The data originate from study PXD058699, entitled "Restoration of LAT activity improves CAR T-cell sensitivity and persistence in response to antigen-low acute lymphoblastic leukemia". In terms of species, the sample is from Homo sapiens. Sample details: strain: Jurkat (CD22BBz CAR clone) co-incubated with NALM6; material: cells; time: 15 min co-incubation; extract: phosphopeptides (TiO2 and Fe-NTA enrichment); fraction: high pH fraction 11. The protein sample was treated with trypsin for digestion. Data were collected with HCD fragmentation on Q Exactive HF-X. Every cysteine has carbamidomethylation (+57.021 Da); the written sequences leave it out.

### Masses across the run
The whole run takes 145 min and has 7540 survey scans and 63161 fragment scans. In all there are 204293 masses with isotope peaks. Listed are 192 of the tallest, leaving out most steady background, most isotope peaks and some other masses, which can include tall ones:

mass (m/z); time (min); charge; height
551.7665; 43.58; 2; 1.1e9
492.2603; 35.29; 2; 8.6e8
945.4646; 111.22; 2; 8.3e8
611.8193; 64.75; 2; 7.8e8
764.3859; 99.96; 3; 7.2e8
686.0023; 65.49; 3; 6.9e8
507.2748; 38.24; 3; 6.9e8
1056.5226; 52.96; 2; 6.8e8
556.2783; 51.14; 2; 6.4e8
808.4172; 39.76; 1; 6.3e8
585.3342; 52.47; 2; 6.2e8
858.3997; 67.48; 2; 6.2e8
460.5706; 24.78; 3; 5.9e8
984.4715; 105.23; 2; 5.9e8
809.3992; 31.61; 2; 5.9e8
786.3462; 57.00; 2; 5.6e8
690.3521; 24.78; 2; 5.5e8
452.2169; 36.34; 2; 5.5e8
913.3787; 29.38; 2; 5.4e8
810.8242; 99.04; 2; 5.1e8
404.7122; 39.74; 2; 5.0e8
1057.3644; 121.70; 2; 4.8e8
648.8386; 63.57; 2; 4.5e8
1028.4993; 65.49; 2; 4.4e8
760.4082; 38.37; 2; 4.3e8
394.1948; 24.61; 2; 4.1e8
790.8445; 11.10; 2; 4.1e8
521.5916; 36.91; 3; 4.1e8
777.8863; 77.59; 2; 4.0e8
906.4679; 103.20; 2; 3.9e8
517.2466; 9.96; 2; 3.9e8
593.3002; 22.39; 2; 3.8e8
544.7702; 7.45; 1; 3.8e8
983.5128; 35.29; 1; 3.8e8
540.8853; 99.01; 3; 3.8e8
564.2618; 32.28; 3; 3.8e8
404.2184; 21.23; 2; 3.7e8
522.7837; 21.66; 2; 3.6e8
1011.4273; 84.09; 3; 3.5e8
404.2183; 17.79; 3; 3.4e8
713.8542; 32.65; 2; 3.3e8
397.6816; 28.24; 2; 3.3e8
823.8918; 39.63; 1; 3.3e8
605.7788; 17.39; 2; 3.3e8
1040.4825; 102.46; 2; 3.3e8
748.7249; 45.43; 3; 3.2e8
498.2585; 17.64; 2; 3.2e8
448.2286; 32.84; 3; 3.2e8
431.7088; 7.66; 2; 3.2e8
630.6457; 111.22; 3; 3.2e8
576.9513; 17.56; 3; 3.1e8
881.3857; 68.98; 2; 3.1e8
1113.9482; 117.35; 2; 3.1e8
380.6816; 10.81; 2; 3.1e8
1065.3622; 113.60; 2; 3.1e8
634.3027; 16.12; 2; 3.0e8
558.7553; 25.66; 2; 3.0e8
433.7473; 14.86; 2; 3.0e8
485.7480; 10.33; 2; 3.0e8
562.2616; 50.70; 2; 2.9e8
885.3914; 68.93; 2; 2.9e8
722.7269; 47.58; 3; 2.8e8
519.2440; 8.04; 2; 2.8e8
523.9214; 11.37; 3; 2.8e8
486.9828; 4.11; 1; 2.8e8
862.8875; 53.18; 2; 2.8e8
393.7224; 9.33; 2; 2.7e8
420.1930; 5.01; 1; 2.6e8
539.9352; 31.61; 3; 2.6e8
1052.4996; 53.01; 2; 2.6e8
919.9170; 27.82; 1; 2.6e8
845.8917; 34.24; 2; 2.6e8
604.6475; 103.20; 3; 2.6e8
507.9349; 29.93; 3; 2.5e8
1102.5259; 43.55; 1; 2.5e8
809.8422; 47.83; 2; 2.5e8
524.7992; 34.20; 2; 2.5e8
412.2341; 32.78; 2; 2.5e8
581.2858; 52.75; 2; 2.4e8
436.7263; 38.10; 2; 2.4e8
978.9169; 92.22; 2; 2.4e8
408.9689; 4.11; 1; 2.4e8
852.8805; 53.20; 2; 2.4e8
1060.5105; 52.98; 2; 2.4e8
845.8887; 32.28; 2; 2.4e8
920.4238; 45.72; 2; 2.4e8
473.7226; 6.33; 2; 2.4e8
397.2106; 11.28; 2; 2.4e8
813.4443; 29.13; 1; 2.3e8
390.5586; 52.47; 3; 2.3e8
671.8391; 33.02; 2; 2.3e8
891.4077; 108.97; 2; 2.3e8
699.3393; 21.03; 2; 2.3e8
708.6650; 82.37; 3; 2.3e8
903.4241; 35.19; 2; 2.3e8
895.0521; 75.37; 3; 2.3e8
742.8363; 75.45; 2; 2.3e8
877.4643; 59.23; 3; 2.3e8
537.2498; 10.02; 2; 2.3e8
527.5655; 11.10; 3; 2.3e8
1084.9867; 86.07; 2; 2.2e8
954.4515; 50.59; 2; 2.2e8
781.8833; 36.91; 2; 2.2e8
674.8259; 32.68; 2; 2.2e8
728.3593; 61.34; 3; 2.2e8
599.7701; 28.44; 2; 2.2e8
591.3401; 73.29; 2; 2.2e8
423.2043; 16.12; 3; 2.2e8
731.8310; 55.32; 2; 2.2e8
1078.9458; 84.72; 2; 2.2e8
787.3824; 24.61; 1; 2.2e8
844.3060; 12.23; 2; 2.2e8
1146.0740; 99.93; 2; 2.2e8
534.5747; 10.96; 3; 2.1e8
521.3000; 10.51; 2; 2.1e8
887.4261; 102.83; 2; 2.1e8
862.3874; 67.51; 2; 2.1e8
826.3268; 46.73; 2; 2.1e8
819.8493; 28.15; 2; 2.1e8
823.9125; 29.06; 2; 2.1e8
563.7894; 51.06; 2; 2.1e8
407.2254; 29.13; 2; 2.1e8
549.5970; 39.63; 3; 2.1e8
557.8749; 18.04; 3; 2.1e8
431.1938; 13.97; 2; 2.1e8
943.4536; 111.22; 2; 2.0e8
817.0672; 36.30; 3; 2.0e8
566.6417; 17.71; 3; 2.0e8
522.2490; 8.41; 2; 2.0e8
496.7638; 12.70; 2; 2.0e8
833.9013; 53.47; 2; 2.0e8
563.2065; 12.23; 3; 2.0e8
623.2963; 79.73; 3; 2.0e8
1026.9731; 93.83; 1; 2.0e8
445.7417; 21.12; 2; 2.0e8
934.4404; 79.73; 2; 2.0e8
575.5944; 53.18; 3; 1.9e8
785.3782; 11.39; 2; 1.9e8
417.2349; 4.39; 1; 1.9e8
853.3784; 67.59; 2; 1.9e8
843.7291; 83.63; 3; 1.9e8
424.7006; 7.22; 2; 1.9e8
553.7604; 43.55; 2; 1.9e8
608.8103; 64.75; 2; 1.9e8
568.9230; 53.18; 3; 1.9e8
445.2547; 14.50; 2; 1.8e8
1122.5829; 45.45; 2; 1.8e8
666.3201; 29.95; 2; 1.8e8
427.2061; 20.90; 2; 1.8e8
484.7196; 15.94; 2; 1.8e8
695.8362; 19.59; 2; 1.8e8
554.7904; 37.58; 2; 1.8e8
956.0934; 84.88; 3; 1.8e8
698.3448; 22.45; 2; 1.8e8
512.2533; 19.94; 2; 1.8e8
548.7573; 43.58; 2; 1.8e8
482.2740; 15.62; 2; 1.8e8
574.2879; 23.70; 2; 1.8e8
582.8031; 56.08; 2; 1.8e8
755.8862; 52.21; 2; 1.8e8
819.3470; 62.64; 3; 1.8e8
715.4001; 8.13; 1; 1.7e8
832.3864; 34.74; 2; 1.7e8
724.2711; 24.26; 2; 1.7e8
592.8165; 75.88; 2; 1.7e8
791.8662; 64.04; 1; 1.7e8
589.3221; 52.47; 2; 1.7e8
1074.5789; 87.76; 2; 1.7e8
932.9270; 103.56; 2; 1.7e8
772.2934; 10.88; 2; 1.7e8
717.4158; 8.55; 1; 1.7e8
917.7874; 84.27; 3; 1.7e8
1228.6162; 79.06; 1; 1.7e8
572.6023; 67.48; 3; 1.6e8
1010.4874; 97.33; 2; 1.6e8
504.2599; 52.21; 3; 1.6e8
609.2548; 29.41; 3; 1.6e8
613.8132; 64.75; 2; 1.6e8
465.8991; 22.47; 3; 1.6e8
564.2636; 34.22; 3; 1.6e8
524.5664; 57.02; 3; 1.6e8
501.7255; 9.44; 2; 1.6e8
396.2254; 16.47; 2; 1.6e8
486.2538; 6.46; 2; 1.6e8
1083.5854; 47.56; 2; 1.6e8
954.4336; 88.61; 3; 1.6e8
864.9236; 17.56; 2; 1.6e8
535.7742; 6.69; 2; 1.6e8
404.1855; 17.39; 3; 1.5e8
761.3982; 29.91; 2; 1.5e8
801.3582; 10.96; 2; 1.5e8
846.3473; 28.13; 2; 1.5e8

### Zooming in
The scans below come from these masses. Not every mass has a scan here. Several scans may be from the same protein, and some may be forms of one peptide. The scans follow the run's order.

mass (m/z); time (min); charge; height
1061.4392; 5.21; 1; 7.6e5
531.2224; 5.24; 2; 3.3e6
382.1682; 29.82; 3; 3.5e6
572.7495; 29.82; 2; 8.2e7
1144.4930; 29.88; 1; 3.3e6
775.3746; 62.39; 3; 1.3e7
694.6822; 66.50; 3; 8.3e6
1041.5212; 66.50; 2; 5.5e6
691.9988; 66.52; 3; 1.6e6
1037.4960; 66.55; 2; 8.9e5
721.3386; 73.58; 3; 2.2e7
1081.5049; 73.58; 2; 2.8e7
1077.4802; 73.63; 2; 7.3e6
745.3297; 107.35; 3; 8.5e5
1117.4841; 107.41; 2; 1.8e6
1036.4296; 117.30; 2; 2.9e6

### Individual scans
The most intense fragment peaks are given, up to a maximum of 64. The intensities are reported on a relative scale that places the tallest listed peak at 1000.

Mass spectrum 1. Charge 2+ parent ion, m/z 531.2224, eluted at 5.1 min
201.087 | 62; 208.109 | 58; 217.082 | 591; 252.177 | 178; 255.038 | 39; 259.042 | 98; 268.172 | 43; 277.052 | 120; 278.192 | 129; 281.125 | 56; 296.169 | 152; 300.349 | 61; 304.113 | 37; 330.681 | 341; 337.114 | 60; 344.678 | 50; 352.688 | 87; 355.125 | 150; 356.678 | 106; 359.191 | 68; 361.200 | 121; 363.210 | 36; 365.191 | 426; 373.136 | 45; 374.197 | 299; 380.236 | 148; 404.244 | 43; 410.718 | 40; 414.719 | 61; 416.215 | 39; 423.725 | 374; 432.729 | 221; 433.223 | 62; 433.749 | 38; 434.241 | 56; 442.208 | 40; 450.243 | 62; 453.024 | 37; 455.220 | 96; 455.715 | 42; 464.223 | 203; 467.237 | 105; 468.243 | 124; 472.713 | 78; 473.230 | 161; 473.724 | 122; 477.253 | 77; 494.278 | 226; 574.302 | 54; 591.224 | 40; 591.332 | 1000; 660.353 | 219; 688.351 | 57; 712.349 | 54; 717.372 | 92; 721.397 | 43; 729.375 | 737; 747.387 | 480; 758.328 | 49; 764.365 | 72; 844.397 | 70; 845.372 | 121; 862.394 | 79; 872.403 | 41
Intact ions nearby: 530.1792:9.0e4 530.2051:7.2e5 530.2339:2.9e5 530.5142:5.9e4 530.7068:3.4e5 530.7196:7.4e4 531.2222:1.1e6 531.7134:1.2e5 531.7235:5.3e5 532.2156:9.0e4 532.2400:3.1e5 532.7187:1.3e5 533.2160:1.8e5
Best hit: TDSS[Phospho]PNQAR[Label:13C(6)] (firm, 99%)
From: Polypyrimidine tract-binding protein 1 (PTBP1, P26599)
Explained peaks: 217.08 -> b(2), 252.18 -> y(2), 255.04 -> int. SS[Phospho], 296.17 -> y(5)++, 304.11 -> b(3), 330.68 -> y(6)-H3PO4++, 363.21 -> y(3)-NH3, 373.14 -> b(4)-H3PO4, 374.20 -> y(7)-H3PO4++, 380.24 -> y(3), 477.25 -> y(4)-NH3, 494.28 -> y(4), 574.30 -> y(5)-NH3, 591.33 -> y(5), 660.35 -> y(6)-H3PO4, 747.39 -> y(7)-H3PO4, 758.33 -> y(6), 845.37 -> y(7)

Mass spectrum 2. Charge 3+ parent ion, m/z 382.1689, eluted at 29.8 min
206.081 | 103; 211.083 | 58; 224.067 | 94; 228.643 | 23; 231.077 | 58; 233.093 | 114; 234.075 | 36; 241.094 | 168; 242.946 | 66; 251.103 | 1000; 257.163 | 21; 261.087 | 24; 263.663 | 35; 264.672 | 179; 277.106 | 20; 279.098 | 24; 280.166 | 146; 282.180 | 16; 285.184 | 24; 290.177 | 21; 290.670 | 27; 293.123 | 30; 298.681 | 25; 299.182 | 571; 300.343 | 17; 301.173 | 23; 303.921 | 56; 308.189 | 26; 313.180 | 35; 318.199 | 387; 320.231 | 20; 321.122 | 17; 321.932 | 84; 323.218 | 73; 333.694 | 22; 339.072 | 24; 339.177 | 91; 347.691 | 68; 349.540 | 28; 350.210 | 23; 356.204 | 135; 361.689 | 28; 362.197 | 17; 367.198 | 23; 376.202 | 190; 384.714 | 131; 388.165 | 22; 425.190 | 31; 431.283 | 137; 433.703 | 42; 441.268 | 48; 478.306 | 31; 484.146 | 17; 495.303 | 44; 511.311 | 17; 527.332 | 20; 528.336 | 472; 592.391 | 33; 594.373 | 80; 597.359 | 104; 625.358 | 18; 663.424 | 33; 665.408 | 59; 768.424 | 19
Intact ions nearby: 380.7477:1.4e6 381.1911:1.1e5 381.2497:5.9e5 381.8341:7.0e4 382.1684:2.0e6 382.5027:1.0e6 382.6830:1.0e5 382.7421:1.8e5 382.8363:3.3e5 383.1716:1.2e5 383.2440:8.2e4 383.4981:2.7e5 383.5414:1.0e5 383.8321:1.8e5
Best hit: DYGNS[Phospho]PLHR[Label:13C(6)] (firm, 98%)
From: Polypyrimidine tract-binding protein 1 (PTBP1, P26599)
Explained peaks: 251.10 -> a(2), 261.09 -> b(2)-H2O, 264.67 -> y(4)++, 279.10 -> b(2), 299.18 -> y(5)-H3PO4++, 301.17 -> y(2)-NH3, 318.20 -> y(2), 339.07 -> int. GNS[Phospho], 356.20 -> y(6)-H3PO4++, 384.71 -> y(7)-H3PO4++, 425.19 -> y(7)-NH3++, 431.28 -> y(3), 433.70 -> y(7)++, 511.31 -> y(4)-NH3, 528.34 -> y(4), 597.36 -> y(5)-H3PO4, 768.42 -> y(7)-H3PO4

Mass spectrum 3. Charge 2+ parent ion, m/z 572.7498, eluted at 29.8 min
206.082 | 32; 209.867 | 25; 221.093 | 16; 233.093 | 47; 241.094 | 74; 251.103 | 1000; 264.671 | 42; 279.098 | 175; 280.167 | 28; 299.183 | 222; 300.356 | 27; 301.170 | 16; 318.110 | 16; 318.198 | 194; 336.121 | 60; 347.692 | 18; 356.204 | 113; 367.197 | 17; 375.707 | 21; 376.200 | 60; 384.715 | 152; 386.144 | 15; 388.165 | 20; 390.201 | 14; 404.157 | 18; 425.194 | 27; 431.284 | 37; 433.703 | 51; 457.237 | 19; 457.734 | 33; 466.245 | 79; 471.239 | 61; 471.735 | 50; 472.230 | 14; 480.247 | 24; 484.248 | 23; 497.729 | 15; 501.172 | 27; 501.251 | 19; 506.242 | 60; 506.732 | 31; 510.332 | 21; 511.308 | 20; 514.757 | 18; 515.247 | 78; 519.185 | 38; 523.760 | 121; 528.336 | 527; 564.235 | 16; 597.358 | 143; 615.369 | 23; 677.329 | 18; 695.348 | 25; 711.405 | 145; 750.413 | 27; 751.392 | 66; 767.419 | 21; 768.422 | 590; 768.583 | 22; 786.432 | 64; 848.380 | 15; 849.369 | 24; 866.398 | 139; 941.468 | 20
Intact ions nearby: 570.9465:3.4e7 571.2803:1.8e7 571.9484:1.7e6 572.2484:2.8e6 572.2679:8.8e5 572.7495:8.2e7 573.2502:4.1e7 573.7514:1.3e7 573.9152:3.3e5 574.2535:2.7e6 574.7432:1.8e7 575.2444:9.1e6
Same neutral mass as scan 2, in a different charge state and at about the same time. Recurring here: scan 2's b(2), y(2), y(3), y(4), y(4)++ and y(7)++.
Best hit: DYGNS[Phospho]PLHR[Label:13C(6)] (firm, 99%)
From: Polypyrimidine tract-binding protein 1 (PTBP1, P26599)
Explained peaks: 221.09 -> int. YG, 251.10 -> a(2), 264.67 -> y(4)++, 279.10 -> b(2), 299.18 -> y(5)-H3PO4++, 301.17 -> y(2)-NH3, 318.11 -> b(3)-H2O, 318.20 -> y(2), 336.12 -> b(3), 356.20 -> y(6)-H3PO4++, 384.72 -> y(7)-H3PO4++, 425.19 -> y(7)-NH3++, 431.28 -> y(3), 433.70 -> y(7)++, 466.25 -> y(8)-H3PO4++, 511.31 -> y(4)-NH3, 519.19 -> b(5)-H3PO4, 523.76 -> parent-H3PO4++, 528.34 -> y(4), 564.24 -> parent-NH3++, 597.36 -> y(5)-H3PO4, 677.33 -> y(5)-H2O, 711.41 -> y(6)-H3PO4, 768.42 -> y(7)-H3PO4, 848.38 -> y(7)-H2O, 849.37 -> y(7)-NH3, 866.40 -> y(7)

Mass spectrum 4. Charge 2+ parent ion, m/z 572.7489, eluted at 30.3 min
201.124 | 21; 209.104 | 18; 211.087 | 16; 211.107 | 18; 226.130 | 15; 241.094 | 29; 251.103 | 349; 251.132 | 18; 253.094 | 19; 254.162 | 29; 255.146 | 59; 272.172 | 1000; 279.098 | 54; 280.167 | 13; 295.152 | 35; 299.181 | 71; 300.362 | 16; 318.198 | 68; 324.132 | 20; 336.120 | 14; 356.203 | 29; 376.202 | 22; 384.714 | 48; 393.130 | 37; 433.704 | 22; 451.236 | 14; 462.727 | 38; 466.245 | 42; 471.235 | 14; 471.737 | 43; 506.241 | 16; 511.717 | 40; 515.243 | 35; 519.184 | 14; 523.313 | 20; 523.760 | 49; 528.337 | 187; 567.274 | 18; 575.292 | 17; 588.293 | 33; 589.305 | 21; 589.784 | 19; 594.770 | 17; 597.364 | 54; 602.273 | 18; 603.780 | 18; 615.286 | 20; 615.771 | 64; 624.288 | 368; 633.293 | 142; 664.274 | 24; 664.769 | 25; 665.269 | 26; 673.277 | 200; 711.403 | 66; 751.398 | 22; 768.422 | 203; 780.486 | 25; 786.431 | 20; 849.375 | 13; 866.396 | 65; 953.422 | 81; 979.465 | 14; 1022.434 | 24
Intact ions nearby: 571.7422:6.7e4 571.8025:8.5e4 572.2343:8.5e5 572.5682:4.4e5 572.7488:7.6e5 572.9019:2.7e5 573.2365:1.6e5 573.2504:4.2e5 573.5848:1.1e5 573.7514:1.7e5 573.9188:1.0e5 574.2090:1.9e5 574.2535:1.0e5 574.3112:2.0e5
The same neutral mass as scan 2, at another charge and at about the same time. Shared peaks include scan 2's b(2), y(2), y(4) and y(7)++.
Best hit: DYGNS[Phospho]PLHR[Label:13C(6)] (firm, 99%)
From: Polypyrimidine tract-binding protein 1 (PTBP1, P26599)
Explained peaks: 251.10 -> a(2), 279.10 -> b(2), 299.18 -> y(5)-H3PO4++, 318.20 -> y(2), 336.12 -> b(3), 356.20 -> y(6)-H3PO4++, 384.71 -> y(7)-H3PO4++, 433.70 -> y(7)++, 466.25 -> y(8)-H3PO4++, 519.18 -> b(5)-H3PO4, 523.76 -> parent-H3PO4++, 528.34 -> y(4), 597.36 -> y(5)-H3PO4, 711.40 -> y(6)-H3PO4, 768.42 -> y(7)-H3PO4, 849.38 -> y(7)-NH3, 866.40 -> y(7)

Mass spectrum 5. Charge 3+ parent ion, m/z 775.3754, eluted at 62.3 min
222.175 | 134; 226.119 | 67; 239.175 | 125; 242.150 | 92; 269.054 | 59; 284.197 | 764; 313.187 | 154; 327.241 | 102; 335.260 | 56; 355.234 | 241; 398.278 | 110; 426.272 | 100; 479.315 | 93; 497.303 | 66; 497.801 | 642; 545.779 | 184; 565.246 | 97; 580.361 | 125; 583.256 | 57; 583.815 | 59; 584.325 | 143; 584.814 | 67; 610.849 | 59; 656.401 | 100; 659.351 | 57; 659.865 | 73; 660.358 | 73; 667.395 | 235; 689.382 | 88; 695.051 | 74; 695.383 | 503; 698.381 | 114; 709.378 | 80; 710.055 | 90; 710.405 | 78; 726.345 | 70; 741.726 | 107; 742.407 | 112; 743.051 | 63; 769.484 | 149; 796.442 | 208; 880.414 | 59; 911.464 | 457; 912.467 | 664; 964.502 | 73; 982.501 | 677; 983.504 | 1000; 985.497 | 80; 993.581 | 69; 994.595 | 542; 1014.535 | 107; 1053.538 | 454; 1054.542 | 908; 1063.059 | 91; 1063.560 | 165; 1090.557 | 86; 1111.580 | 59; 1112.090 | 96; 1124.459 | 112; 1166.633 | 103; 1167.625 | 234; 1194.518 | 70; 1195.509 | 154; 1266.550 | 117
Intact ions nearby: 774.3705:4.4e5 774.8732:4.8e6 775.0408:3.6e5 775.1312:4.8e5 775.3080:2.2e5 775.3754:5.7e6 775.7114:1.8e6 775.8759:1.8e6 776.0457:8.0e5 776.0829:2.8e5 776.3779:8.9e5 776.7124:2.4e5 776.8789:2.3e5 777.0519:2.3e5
Best hit: TS[Phospho]PLK[Label:2H(4)]DNPS[Phospho]PEPQLDDIK[Label:2H(4)]R[Label:13C(6)] (fair, 70%); alternatively T[Phospho]SPLK[Label:2H(4)]DNPS[Phospho]PEPQLDDIK[Label:2H(4)]R[Label:13C(6)] (speculative, 5%); alternatively anything else (speculative, 25%)
From: ELL-associated factor 1 (EAF1, Q96JC9), if the peptide is right
Explained peaks (first sequence): 269.05 -> b(2), 497.80 -> y(8)++, 610.85 -> y(10)++, 656.40 -> y(5), 726.35 -> b(6), 742.41 -> b(7)-H3PO4, 769.48 -> y(6), 994.60 -> y(8), 1063.06 -> y(18)-H3PO4++, 1063.56 -> y(18)-H3PO4++ isotope

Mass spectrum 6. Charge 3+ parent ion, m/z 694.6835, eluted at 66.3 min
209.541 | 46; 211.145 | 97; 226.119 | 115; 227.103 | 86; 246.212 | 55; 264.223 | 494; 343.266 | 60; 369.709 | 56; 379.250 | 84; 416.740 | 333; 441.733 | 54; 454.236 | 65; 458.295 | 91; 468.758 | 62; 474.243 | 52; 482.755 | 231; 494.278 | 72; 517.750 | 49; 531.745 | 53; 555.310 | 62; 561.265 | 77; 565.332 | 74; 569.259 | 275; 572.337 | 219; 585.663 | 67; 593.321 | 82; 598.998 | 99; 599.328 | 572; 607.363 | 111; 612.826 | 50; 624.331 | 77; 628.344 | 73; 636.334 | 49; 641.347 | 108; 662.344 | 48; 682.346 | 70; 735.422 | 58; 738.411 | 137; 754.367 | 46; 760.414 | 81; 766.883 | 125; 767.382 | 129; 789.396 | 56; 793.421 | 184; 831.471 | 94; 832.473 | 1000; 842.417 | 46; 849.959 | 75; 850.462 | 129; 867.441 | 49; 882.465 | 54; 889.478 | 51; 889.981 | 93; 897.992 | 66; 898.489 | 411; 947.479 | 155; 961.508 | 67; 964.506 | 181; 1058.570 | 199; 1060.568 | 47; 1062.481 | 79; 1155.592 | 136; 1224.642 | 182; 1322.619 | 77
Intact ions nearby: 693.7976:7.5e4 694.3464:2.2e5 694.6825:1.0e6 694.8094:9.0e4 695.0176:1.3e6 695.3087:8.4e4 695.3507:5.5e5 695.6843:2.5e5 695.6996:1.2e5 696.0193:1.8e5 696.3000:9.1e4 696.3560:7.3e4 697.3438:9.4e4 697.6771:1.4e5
Best hit: TSPLK[Label:2H(4)]DNPS[Phospho]PEPQLDDIK[Label:2H(4)] (firm, 99%)
From: ELL-associated factor 1 (EAF1, Q96JC9)
Explained peaks: 211.15 -> int. PL, 226.12 -> int. PQ, 227.10 -> int. PE, 246.21 -> y(2)-H2O, 264.22 -> y(2), 343.27 -> int. PLK[Label:2H(4)], 379.25 -> y(3), 416.74 -> y(7)++, 458.30 -> int. PLK[Label:2H(4)]D, 494.28 -> y(4), 561.27 -> b(10)++, 569.26 -> int. PQLDD, 572.34 -> int. PLK[Label:2H(4)]DN, 607.36 -> y(5), 612.83 -> y(11)-H3PO4++, 682.35 -> int. PQLDDI, 735.42 -> y(6), 760.41 -> b(7), 793.42 -> y(14)-H3PO4++, 832.47 -> y(7), 842.42 -> y(14)++, 849.96 -> y(15)-H3PO4++, 850.46 -> y(15)-H3PO4++ isotope, 898.49 -> y(16)-H3PO4++, 947.48 -> y(16)++, 961.51 -> y(8), 1058.57 -> y(9), 1224.64 -> y(11)-H3PO4, 1322.62 -> y(11)

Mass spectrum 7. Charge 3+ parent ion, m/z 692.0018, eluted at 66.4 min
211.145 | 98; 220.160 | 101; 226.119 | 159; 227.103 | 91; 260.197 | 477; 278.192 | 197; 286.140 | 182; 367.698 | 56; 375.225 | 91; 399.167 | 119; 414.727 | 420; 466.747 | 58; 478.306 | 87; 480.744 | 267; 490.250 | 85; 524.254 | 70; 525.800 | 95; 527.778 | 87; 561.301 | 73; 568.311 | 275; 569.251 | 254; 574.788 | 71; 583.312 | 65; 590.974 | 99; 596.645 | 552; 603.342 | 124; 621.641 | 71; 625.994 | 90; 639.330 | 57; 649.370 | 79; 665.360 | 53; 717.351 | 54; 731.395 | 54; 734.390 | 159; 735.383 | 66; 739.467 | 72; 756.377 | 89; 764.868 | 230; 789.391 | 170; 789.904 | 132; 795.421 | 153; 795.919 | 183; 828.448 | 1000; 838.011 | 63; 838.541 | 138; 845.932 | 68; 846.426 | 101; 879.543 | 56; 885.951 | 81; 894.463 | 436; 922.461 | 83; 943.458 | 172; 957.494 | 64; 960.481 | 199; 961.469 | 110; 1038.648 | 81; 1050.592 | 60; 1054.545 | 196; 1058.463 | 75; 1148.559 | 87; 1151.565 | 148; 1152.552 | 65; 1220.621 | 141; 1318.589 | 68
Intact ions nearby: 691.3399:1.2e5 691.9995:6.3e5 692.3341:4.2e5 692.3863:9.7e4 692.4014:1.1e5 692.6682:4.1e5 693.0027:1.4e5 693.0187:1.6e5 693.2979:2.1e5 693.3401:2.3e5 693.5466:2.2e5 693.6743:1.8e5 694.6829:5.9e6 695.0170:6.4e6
Best hit: TSPLKDNPS[Phospho]PEPQLDDIK (firm, 99%)
From: ELL-associated factor 1 (EAF1, Q96JC9)
Explained peaks: 211.15 -> int. PL, 226.12 -> int. PQ, 227.10 -> int. PE, 260.20 -> y(2), 286.14 -> b(3), 375.23 -> y(3), 414.73 -> y(7)++, 490.25 -> y(4), 527.78 -> y(9)++, 568.31 -> int. PLKDN, 574.79 -> b(11)-H3PO4++, 603.34 -> y(5), 665.36 -> int. PLKDNP, 731.40 -> y(6), 789.39 -> y(14)-H3PO4++, 828.45 -> y(7), 845.93 -> y(15)-H3PO4++, 846.43 -> y(15)-H3PO4++ isotope, 894.46 -> y(16)-H3PO4++, 922.46 -> b(9)-H3PO4, 943.46 -> y(16)++, 957.49 -> y(8), 1054.55 -> y(9), 1148.56 -> b(11)-H3PO4, 1220.62 -> y(11)-H3PO4, 1318.59 -> y(11)

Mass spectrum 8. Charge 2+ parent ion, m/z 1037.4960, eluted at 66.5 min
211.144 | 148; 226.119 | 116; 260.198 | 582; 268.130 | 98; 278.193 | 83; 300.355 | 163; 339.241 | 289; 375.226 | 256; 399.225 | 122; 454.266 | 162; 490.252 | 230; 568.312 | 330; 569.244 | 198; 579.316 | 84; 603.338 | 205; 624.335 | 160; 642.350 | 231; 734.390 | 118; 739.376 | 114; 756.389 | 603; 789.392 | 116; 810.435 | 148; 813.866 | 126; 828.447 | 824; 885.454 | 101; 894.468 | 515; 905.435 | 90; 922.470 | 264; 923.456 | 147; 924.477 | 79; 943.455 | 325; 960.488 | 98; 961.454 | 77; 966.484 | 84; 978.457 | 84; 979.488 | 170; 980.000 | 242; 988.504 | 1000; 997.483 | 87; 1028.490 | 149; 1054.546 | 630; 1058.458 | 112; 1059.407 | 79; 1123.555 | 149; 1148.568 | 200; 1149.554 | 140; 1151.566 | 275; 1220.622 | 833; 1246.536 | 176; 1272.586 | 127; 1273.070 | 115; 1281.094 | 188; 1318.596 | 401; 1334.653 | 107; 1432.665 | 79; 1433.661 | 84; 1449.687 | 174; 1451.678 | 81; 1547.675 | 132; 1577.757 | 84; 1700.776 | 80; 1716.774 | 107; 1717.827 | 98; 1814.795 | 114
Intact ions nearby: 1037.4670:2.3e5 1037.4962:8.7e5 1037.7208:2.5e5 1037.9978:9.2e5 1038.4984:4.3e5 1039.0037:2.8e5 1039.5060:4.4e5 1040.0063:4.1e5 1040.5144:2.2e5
Same neutral mass as scan 7, in a different charge state and at about the same time. Recurring here: that scan's y(2), y(3), y(4), y(5), y(7), y(9), y(11) and y(16)++.
Best hit: TSPLKDNPS[Phospho]PEPQLDDIK (firm, 99%)
From: ELL-associated factor 1 (EAF1, Q96JC9)
Explained peaks: 211.14 -> int. PL, 226.12 -> int. PQ, 260.20 -> y(2), 268.13 -> b(3)-H2O, 339.24 -> int. PLK, 375.23 -> y(3), 399.23 -> b(4), 454.27 -> int. PLKD, 490.25 -> y(4), 568.31 -> int. PLKDN, 603.34 -> y(5), 624.34 -> b(6)-H2O, 642.35 -> b(6), 756.39 -> b(7), 789.39 -> y(14)-H3PO4++, 810.44 -> y(7)-H2O, 828.45 -> y(7), 894.47 -> y(16)-H3PO4++, 922.47 -> b(9)-H3PO4, 943.46 -> y(16)++, 978.46 -> y(17)-NH3++, 988.50 -> parent-H3PO4++, 1028.49 -> parent-H2O++, 1054.55 -> y(9), 1123.56 -> y(10)-H3PO4, 1148.57 -> b(11)-H3PO4, 1220.62 -> y(11)-H3PO4, 1246.54 -> b(11), 1318.60 -> y(11), 1334.65 -> y(12)-H3PO4, 1449.69 -> y(13)-H3PO4, 1547.68 -> y(13), 1814.80 -> b(16)

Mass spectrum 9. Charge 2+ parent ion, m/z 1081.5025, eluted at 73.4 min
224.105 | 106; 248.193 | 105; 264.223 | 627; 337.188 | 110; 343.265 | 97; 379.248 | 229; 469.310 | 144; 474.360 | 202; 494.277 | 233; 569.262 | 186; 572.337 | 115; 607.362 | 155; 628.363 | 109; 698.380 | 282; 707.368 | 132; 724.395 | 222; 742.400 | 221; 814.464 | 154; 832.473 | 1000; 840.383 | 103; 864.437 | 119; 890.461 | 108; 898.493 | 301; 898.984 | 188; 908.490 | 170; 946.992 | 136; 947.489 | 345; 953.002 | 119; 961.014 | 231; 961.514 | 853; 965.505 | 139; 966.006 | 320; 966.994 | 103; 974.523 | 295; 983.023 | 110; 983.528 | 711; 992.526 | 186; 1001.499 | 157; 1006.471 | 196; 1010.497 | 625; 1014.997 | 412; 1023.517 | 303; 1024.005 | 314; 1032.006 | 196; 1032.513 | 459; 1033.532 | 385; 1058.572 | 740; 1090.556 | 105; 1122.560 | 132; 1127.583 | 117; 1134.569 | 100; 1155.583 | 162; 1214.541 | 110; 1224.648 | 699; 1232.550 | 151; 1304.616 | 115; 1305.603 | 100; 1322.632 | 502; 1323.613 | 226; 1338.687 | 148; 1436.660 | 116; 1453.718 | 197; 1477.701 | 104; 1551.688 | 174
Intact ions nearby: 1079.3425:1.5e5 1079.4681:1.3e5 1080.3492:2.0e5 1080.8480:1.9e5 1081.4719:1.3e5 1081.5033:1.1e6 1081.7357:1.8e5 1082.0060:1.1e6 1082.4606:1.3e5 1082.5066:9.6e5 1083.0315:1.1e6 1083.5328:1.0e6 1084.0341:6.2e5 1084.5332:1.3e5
Compared with scan 6, the neutral mass is about 79.96 Da heavier. Shared peaks include that scan's y(3), y(4), y(5), y(7), y(8), y(9), y(11) and y(16)++. Moved by the same mass: scan 6's b(7) to 840.38.
Best hit: TS[Phospho]PLK[Label:2H(4)]DNPS[Phospho]PEPQLDDIK[Label:2H(4)] (fair, 65%); alternatively T[Phospho]SPLK[Label:2H(4)]DNPS[Phospho]PEPQLDDIK[Label:2H(4)] (speculative, 35%)
From: ELL-associated factor 1 (EAF1, Q96JC9)
Explained peaks (first sequence): 264.22 -> y(2), 343.27 -> int. PLK[Label:2H(4)], 379.25 -> y(3), 494.28 -> y(4), 569.26 -> int. PQLDD, 572.34 -> int. PLK[Label:2H(4)]DN, 607.36 -> y(5), 628.36 -> b(6)-H3PO4, 742.40 -> b(7)-H3PO4, 814.46 -> y(7)-H2O, 832.47 -> y(7), 840.38 -> b(7), 898.49 -> y(16)-H3PO4++, 947.49 -> y(16)++, 961.51 -> y(8), 1006.47 -> b(9)-H3PO4, 1032.51 -> parent-H3PO4++, 1058.57 -> y(9), 1127.58 -> y(10)-H3PO4, 1224.65 -> y(11)-H3PO4, 1232.55 -> b(11)-H3PO4, 1304.62 -> y(11)-H2O, 1305.60 -> y(11)-NH3, 1322.63 -> y(11), 1338.69 -> y(12)-H3PO4, 1436.66 -> y(12), 1453.72 -> y(13)-H3PO4, 1551.69 -> y(13)

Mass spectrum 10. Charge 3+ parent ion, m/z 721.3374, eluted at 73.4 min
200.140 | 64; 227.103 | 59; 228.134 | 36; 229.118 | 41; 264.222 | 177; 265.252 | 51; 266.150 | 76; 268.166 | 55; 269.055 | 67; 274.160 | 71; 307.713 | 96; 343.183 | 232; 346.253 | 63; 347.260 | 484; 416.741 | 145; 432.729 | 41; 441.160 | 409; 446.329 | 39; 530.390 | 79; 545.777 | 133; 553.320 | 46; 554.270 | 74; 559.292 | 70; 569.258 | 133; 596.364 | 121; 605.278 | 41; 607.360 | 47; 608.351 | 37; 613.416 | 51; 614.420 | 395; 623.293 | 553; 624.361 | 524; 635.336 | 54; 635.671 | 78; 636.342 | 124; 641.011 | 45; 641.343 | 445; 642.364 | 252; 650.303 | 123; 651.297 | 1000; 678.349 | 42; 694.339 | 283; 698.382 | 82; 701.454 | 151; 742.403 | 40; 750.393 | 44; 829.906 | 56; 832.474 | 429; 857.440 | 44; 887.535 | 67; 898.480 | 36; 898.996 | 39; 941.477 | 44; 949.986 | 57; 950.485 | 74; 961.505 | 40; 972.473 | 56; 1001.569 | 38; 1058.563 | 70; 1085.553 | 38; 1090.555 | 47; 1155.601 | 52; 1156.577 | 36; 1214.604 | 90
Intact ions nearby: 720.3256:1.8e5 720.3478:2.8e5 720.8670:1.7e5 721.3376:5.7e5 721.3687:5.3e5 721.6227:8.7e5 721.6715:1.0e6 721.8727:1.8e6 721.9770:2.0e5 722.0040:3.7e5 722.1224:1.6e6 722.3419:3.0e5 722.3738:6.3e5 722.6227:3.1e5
Against scan 6, the neutral mass is about 79.96 Da heavier. Shared peaks include scan 6's y(2), y(5), y(7), y(7)++, y(8) and y(9).
Best hit: TS[Phospho]PLK[Label:2H(4)]DNPS[Phospho]PEPQLDDIK[Label:2H(4)] (fair, 70%); alternatively T[Phospho]SPLK[Label:2H(4)]DNPS[Phospho]PEPQLDDIK[Label:2H(4)] (speculative, 10%); alternatively anything else (speculative, 20%)
From: ELL-associated factor 1 (EAF1, Q96JC9)
Explained peaks (first sequence): 264.22 -> y(2), 269.06 -> b(2), 416.74 -> y(7)++, 607.36 -> y(5), 742.40 -> b(7)-H3PO4, 832.47 -> y(7), 898.48 -> y(16)-H3PO4++, 961.51 -> y(8), 1058.56 -> y(9)

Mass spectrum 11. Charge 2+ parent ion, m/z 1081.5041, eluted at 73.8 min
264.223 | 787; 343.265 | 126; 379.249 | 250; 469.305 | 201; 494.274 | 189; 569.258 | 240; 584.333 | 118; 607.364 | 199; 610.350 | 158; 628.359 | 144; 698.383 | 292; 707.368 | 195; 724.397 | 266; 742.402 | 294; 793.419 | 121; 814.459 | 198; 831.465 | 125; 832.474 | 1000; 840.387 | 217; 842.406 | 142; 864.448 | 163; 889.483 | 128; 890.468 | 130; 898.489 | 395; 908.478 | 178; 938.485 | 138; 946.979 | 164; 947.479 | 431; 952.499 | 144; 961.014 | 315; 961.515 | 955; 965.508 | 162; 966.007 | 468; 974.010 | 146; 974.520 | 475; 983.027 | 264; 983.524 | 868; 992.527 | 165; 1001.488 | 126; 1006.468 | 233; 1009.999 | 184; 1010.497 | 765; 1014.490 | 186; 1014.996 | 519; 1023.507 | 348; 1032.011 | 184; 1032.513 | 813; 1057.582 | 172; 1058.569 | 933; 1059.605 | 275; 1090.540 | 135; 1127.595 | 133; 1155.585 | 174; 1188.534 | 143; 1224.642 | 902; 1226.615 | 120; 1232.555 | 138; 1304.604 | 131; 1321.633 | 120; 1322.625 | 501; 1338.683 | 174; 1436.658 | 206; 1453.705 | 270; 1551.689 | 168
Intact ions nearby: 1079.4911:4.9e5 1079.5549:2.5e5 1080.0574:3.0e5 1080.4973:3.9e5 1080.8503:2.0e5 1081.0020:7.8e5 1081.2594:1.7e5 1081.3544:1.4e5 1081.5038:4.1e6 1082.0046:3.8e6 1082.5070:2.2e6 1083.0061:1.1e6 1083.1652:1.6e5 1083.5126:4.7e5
Against scan 6, the neutral mass is about 79.96 Da heavier. The peaks in common include that scan's y(4), y(5), y(7), y(8), y(9), y(11), y(14)++ and y(16)++. Shifted by that mass: scan 6's b(7) to 840.39.
Best hit: TS[Phospho]PLK[Label:2H(4)]DNPS[Phospho]PEPQLDDIK[Label:2H(4)] (fair, 80%); alternatively T[Phospho]SPLK[Label:2H(4)]DNPS[Phospho]PEPQLDDIK[Label:2H(4)] (speculative, 15%)
From: ELL-associated factor 1 (EAF1, Q96JC9)
Explained peaks (first sequence): 264.22 -> y(2), 343.27 -> int. PLK[Label:2H(4)], 379.25 -> y(3), 494.27 -> y(4), 569.26 -> int. PQLDD, 607.36 -> y(5), 628.36 -> b(6)-H3PO4, 742.40 -> b(7)-H3PO4, 793.42 -> y(14)-H3PO4++, 814.46 -> y(7)-H2O, 832.47 -> y(7), 840.39 -> b(7), 842.41 -> y(14)++, 898.49 -> y(16)-H3PO4++, 947.48 -> y(16)++, 961.52 -> y(8), 1032.51 -> parent-H3PO4++, 1058.57 -> y(9), 1127.60 -> y(10)-H3PO4, 1224.64 -> y(11)-H3PO4, 1232.56 -> b(11)-H3PO4, 1304.60 -> y(11)-H2O, 1322.63 -> y(11), 1338.68 -> y(12)-H3PO4, 1436.66 -> y(12), 1453.71 -> y(13)-H3PO4, 1551.69 -> y(13)

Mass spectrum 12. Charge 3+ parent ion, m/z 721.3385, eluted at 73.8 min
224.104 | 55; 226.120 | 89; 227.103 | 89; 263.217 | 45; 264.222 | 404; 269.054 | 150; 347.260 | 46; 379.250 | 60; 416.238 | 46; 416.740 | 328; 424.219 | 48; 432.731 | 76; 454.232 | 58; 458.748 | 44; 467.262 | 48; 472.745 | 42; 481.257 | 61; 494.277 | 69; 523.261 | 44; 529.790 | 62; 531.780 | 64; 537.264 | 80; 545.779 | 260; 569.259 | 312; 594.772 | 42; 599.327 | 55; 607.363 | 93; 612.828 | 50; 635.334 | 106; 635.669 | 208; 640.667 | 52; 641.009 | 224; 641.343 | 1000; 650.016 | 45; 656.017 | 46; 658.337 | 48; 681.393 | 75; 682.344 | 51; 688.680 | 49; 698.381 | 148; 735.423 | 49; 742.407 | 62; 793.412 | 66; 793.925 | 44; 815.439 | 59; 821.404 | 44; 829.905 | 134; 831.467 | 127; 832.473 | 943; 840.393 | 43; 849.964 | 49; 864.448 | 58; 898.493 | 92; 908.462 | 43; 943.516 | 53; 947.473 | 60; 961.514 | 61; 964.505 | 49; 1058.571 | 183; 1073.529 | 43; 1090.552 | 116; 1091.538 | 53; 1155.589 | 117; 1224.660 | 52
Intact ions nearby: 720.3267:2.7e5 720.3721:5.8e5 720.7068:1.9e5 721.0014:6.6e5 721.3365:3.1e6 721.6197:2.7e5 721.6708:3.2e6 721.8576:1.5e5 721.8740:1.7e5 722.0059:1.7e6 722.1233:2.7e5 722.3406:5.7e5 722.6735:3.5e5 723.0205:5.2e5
Against scan 6, the neutral mass is about 79.96 Da heavier. Recurring here: scan 6's y(4), y(5), y(6), y(7), y(7)++, y(8), y(9) and y(16)++. Shifted by that mass: scan 6's b(7) to 840.39.
Best hit: TS[Phospho]PLK[Label:2H(4)]DNPS[Phospho]PEPQLDDIK[Label:2H(4)] (good, 90%); alternatively T[Phospho]SPLK[Label:2H(4)]DNPS[Phospho]PEPQLDDIK[Label:2H(4)] (speculative, 5%)
From: ELL-associated factor 1 (EAF1, Q96JC9)
Explained peaks (first sequence): 226.12 -> int. PQ, 227.10 -> int. PE, 264.22 -> y(2), 269.05 -> b(2), 379.25 -> y(3), 416.74 -> y(7)++, 454.23 -> int. PQLD, 472.75 -> y(8)-NH3++, 481.26 -> y(8)++, 494.28 -> y(4), 529.79 -> y(9)++, 569.26 -> int. PQLDD, 607.36 -> y(5), 612.83 -> y(11)-H3PO4++, 682.34 -> int. PQLDDI, 688.68 -> parent-H3PO4+++, 735.42 -> y(6), 742.41 -> b(7)-H3PO4, 793.41 -> y(14)-H3PO4++, 815.44 -> y(7)-NH3, 832.47 -> y(7), 840.39 -> b(7), 849.96 -> y(15)-H3PO4++, 898.49 -> y(16)-H3PO4++, 943.52 -> y(8)-H2O, 947.47 -> y(16)++, 961.51 -> y(8), 1058.57 -> y(9), 1224.66 -> y(11)-H3PO4

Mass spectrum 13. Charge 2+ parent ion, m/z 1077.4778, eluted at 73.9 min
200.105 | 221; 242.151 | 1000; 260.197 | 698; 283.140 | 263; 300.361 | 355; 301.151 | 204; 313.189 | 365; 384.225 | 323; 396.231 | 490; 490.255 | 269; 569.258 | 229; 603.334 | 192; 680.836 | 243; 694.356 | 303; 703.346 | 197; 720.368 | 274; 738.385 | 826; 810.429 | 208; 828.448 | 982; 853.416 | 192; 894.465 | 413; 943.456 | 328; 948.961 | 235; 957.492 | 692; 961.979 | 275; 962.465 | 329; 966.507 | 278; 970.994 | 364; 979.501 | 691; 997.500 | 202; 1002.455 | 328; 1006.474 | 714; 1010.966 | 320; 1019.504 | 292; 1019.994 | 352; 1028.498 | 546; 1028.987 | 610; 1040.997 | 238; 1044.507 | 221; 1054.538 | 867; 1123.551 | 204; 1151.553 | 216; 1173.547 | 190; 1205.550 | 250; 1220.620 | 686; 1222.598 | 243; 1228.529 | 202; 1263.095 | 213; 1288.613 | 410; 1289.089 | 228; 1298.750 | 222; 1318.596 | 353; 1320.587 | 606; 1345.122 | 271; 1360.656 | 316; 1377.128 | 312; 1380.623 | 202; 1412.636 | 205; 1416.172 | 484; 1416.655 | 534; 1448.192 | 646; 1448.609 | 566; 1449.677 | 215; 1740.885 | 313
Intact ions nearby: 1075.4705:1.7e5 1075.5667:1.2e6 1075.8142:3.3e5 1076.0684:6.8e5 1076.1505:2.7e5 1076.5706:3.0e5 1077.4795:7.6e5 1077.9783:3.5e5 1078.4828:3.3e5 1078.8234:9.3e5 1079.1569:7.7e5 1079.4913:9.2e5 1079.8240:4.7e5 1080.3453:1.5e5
Relative to scan 7, this peptide measures about 79.96 Da heavier. Recurring here: that scan's y(2), y(4), y(5), y(7), y(8), y(9), y(11) and y(16)++.
Best hit: TS[Phospho]PLKDNPS[Phospho]PEPQLDDIK (tentative, 55%); alternatively T[Phospho]SPLKDNPS[Phospho]PEPQLDDIK (tentative, 40%)
From: ELL-associated factor 1 (EAF1, Q96JC9)
Explained peaks (first sequence): 260.20 -> y(2), 490.26 -> y(4), 569.26 -> int. PQLDD, 603.33 -> y(5), 738.39 -> b(7)-H3PO4, 810.43 -> y(7)-H2O, 828.45 -> y(7), 894.47 -> y(16)-H3PO4++, 943.46 -> y(16)++, 957.49 -> y(8), 1028.50 -> parent-H3PO4++, 1054.54 -> y(9), 1220.62 -> y(11)-H3PO4, 1228.53 -> b(11)-H3PO4, 1318.60 -> y(11), 1449.68 -> y(13)-H3PO4

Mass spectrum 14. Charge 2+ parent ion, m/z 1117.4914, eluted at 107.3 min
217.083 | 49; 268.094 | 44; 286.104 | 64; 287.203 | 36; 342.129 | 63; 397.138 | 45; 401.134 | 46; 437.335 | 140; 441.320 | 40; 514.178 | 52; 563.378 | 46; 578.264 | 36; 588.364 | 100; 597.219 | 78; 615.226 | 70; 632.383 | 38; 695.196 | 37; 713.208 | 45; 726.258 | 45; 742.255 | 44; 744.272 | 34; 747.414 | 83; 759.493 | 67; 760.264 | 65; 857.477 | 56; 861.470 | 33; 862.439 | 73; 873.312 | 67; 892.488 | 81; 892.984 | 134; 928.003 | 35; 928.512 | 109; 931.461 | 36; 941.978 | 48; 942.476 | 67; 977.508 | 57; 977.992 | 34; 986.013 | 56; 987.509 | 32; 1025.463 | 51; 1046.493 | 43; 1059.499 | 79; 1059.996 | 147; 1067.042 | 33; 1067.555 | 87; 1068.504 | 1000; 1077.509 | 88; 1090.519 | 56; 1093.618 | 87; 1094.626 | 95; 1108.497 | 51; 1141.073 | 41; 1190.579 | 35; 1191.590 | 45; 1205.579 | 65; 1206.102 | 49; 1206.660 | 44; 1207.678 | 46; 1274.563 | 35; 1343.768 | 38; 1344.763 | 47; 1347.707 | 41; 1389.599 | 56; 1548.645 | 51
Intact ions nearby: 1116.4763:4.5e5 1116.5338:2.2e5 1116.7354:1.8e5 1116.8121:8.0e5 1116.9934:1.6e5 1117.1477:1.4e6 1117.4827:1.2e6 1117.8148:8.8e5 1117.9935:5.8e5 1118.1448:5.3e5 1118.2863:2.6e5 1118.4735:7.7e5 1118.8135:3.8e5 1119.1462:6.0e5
Best hit: R[Label:13C(6)]NLLEDDS[Phospho]DEEEDFFLR[Label:13C(6)] (good, 90%)
From: Vesicle-associated membrane protein 4 (VAMP4, O75379)
Explained peaks: 588.36 -> y(4), 632.38 -> b(5), 747.41 -> b(6), 862.44 -> b(7), 931.46 -> b(8)-H3PO4, 1046.49 -> b(9)-H3PO4, 1068.50 -> parent-H3PO4++, 1090.52 -> y(8), 1108.50 -> parent-H2O++, 1274.56 -> y(10)-H3PO4, 1389.60 -> y(11)-H3PO4, 1548.65 -> b(13)-H3PO4

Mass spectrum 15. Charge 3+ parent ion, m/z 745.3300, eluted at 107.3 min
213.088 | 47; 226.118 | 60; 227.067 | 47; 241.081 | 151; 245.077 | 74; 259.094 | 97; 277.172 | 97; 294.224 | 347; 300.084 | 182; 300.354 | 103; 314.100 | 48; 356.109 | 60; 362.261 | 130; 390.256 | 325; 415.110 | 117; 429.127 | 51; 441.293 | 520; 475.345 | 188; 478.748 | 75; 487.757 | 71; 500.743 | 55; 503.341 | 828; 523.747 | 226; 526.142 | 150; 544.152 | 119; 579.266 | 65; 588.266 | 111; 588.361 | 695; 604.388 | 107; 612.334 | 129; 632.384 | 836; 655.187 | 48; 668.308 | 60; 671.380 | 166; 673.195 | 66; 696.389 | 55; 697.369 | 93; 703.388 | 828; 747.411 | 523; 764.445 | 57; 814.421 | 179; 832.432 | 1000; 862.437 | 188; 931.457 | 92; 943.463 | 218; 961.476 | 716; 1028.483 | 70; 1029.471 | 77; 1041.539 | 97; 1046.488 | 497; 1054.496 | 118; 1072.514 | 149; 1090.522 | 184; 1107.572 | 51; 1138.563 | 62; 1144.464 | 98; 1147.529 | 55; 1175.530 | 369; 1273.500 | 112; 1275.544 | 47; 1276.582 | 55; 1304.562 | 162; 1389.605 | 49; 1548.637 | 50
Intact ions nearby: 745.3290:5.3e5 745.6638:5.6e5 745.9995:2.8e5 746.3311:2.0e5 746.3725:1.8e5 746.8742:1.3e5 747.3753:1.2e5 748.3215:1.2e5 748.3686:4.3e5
The same neutral mass as scan 14, at another charge and at about the same time. Recurring here: scan 14's b(5), b(6), b(7), y(4) and y(8).
Best hit: R[Label:13C(6)]NLLEDDS[Phospho]DEEEDFFLR[Label:13C(6)] (firm, 99%)
From: Vesicle-associated membrane protein 4 (VAMP4, O75379)
Explained peaks: 227.07 -> int. ED-H2O, 241.08 -> int. EE-H2O, 245.08 -> int. ED, 259.09 -> int. EE, 277.17 -> b(2), 294.22 -> y(2), 362.26 -> a(3), 390.26 -> b(3), 441.29 -> y(3), 475.35 -> a(4), 503.34 -> b(4), 523.75 -> b(9)-H3PO4++, 588.27 -> b(10)-H3PO4++, 588.36 -> y(4), 604.39 -> a(5), 632.38 -> b(5), 703.39 -> y(5), 747.41 -> b(6), 814.42 -> y(6)-H2O, 832.43 -> y(6), 862.44 -> b(7), 931.46 -> b(8)-H3PO4, 943.46 -> y(7)-H2O, 961.48 -> y(7), 1046.49 -> b(9)-H3PO4, 1072.51 -> y(8)-H2O, 1090.52 -> y(8), 1144.46 -> b(9), 1175.53 -> b(10)-H3PO4, 1273.50 -> b(10), 1304.56 -> b(11)-H3PO4, 1389.61 -> y(11)-H3PO4, 1548.64 -> b(13)-H3PO4

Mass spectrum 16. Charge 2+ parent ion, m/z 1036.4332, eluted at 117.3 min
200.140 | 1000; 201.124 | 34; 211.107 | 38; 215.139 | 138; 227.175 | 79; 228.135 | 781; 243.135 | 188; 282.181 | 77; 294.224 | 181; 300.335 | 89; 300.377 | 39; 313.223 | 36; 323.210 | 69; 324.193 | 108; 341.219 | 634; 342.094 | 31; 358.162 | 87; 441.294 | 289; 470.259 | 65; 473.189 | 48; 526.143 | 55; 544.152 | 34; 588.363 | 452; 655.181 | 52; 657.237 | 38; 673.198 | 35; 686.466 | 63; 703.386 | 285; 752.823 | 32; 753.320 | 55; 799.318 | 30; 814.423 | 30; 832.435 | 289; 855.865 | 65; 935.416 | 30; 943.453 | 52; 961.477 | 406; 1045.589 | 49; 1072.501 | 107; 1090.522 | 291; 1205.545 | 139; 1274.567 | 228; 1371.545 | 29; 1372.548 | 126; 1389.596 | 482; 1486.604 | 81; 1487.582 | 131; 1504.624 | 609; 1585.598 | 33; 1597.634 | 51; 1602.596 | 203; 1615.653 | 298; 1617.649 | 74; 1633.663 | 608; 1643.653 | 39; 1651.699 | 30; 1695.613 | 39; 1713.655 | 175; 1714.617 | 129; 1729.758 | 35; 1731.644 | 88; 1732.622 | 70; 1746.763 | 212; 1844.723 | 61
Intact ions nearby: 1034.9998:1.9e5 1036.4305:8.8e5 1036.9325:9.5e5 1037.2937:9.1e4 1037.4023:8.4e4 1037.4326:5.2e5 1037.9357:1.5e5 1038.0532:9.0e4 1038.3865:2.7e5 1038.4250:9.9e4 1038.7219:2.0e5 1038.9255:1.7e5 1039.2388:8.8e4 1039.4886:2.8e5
Compared with scan 15, this peptide measures about 162.12 Da lighter. Recurring here: that scan's y(2), y(3), y(4), y(5), y(6), y(7) and y(8). Moved by the same mass: that scan's b(3) to 228.14 (b(2) here), b(4) to 341.22 (b(3) here), b(5) to 470.26 (b(4) here).
Best hit: NLLEDDS[Phospho]DEEEDFFLR[Label:13C(6)] (firm, 99%)
From: Vesicle-associated membrane protein 4 (VAMP4, O75379)
Explained peaks: 200.14 -> a(2), 211.11 -> b(2)-NH3, 215.14 -> int. LE-CO, 227.18 -> int. LL, 228.14 -> b(2), 243.14 -> int. LE, 294.22 -> y(2), 313.22 -> a(3), 323.21 -> b(3)-H2O, 324.19 -> b(3)-NH3, 341.22 -> b(3), 358.16 -> int. LED, 441.29 -> y(3), 470.26 -> b(4), 473.19 -> int. LEDD, 588.36 -> y(4), 703.39 -> y(5), 752.82 -> y(12)-H3PO4++, 753.32 -> y(12)-H3PO4++ isotope, 814.42 -> y(6)-H2O, 832.44 -> y(6), 943.45 -> y(7)-H2O, 961.48 -> y(7), 1072.50 -> y(8)-H2O, 1090.52 -> y(8), 1205.55 -> y(9), 1274.57 -> y(10)-H3PO4, 1372.55 -> y(10), 1389.60 -> y(11)-H3PO4, 1487.58 -> y(11), 1504.62 -> y(12)-H3PO4, 1602.60 -> y(12), 1633.66 -> y(13)-H3PO4, 1714.62 -> y(13)-NH3, 1731.64 -> y(13), 1746.76 -> y(14)-H3PO4, 1844.72 -> y(14)

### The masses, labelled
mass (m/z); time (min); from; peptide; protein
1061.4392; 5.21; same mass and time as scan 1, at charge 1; TDSS[Phospho]PNQAR[Label:13C(6)]; PTBP1
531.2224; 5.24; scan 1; TDSS[Phospho]PNQAR[Label:13C(6)]; PTBP1
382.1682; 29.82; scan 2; DYGNS[Phospho]PLHR[Label:13C(6)]; PTBP1
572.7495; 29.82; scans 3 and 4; DYGNS[Phospho]PLHR[Label:13C(6)]; PTBP1
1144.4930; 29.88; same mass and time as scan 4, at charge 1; DYGNS[Phospho]PLHR[Label:13C(6)]; PTBP1
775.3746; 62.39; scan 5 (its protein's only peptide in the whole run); TS[Phospho]PLK[Label:2H(4)]DNPS[Phospho]PEPQLDDIK[Label:2H(4)]R[Label:13C(6)] (uncertain); EAF1, if the peptide is right (rests on one peptide)
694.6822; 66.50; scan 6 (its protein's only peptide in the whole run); TSPLK[Label:2H(4)]DNPS[Phospho]PEPQLDDIK[Label:2H(4)]; EAF1 (rests on one peptide)
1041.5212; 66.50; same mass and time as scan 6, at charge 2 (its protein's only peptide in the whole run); TSPLK[Label:2H(4)]DNPS[Phospho]PEPQLDDIK[Label:2H(4)]; EAF1 (rests on one peptide)
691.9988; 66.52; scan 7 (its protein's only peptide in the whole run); TSPLKDNPS[Phospho]PEPQLDDIK; EAF1 (rests on one peptide)
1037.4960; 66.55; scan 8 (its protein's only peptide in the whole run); TSPLKDNPS[Phospho]PEPQLDDIK; EAF1 (rests on one peptide)
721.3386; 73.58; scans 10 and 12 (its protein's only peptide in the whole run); TS[Phospho]PLK[Label:2H(4)]DNPS[Phospho]PEPQLDDIK[Label:2H(4)] (site uncertain); EAF1 (rests on one peptide)
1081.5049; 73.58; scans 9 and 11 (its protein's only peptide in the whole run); TS[Phospho]PLK[Label:2H(4)]DNPS[Phospho]PEPQLDDIK[Label:2H(4)] (site uncertain); EAF1 (rests on one peptide)
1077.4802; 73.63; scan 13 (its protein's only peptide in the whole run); TS[Phospho]PLKDNPS[Phospho]PEPQLDDIK (site uncertain); EAF1 (rests on one peptide)
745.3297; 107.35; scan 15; R[Label:13C(6)]NLLEDDS[Phospho]DEEEDFFLR[Label:13C(6)]; VAMP4
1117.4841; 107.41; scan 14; R[Label:13C(6)]NLLEDDS[Phospho]DEEEDFFLR[Label:13C(6)]; VAMP4
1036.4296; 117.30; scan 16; NLLEDDS[Phospho]DEEEDFFLR[Label:13C(6)]; VAMP4

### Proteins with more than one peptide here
- Scans 1, 2, 3 and 4: 2 peptides of Polypyrimidine tract-binding protein 1 (PTBP1, P26599). These scans cover residues 138-146 and 455-463 of its 557 residues.
- Scans 14, 15 and 16: 2 peptides of Vesicle-associated membrane protein 4 (VAMP4, O75379). These scans cover residues 23-39 of its 141 residues.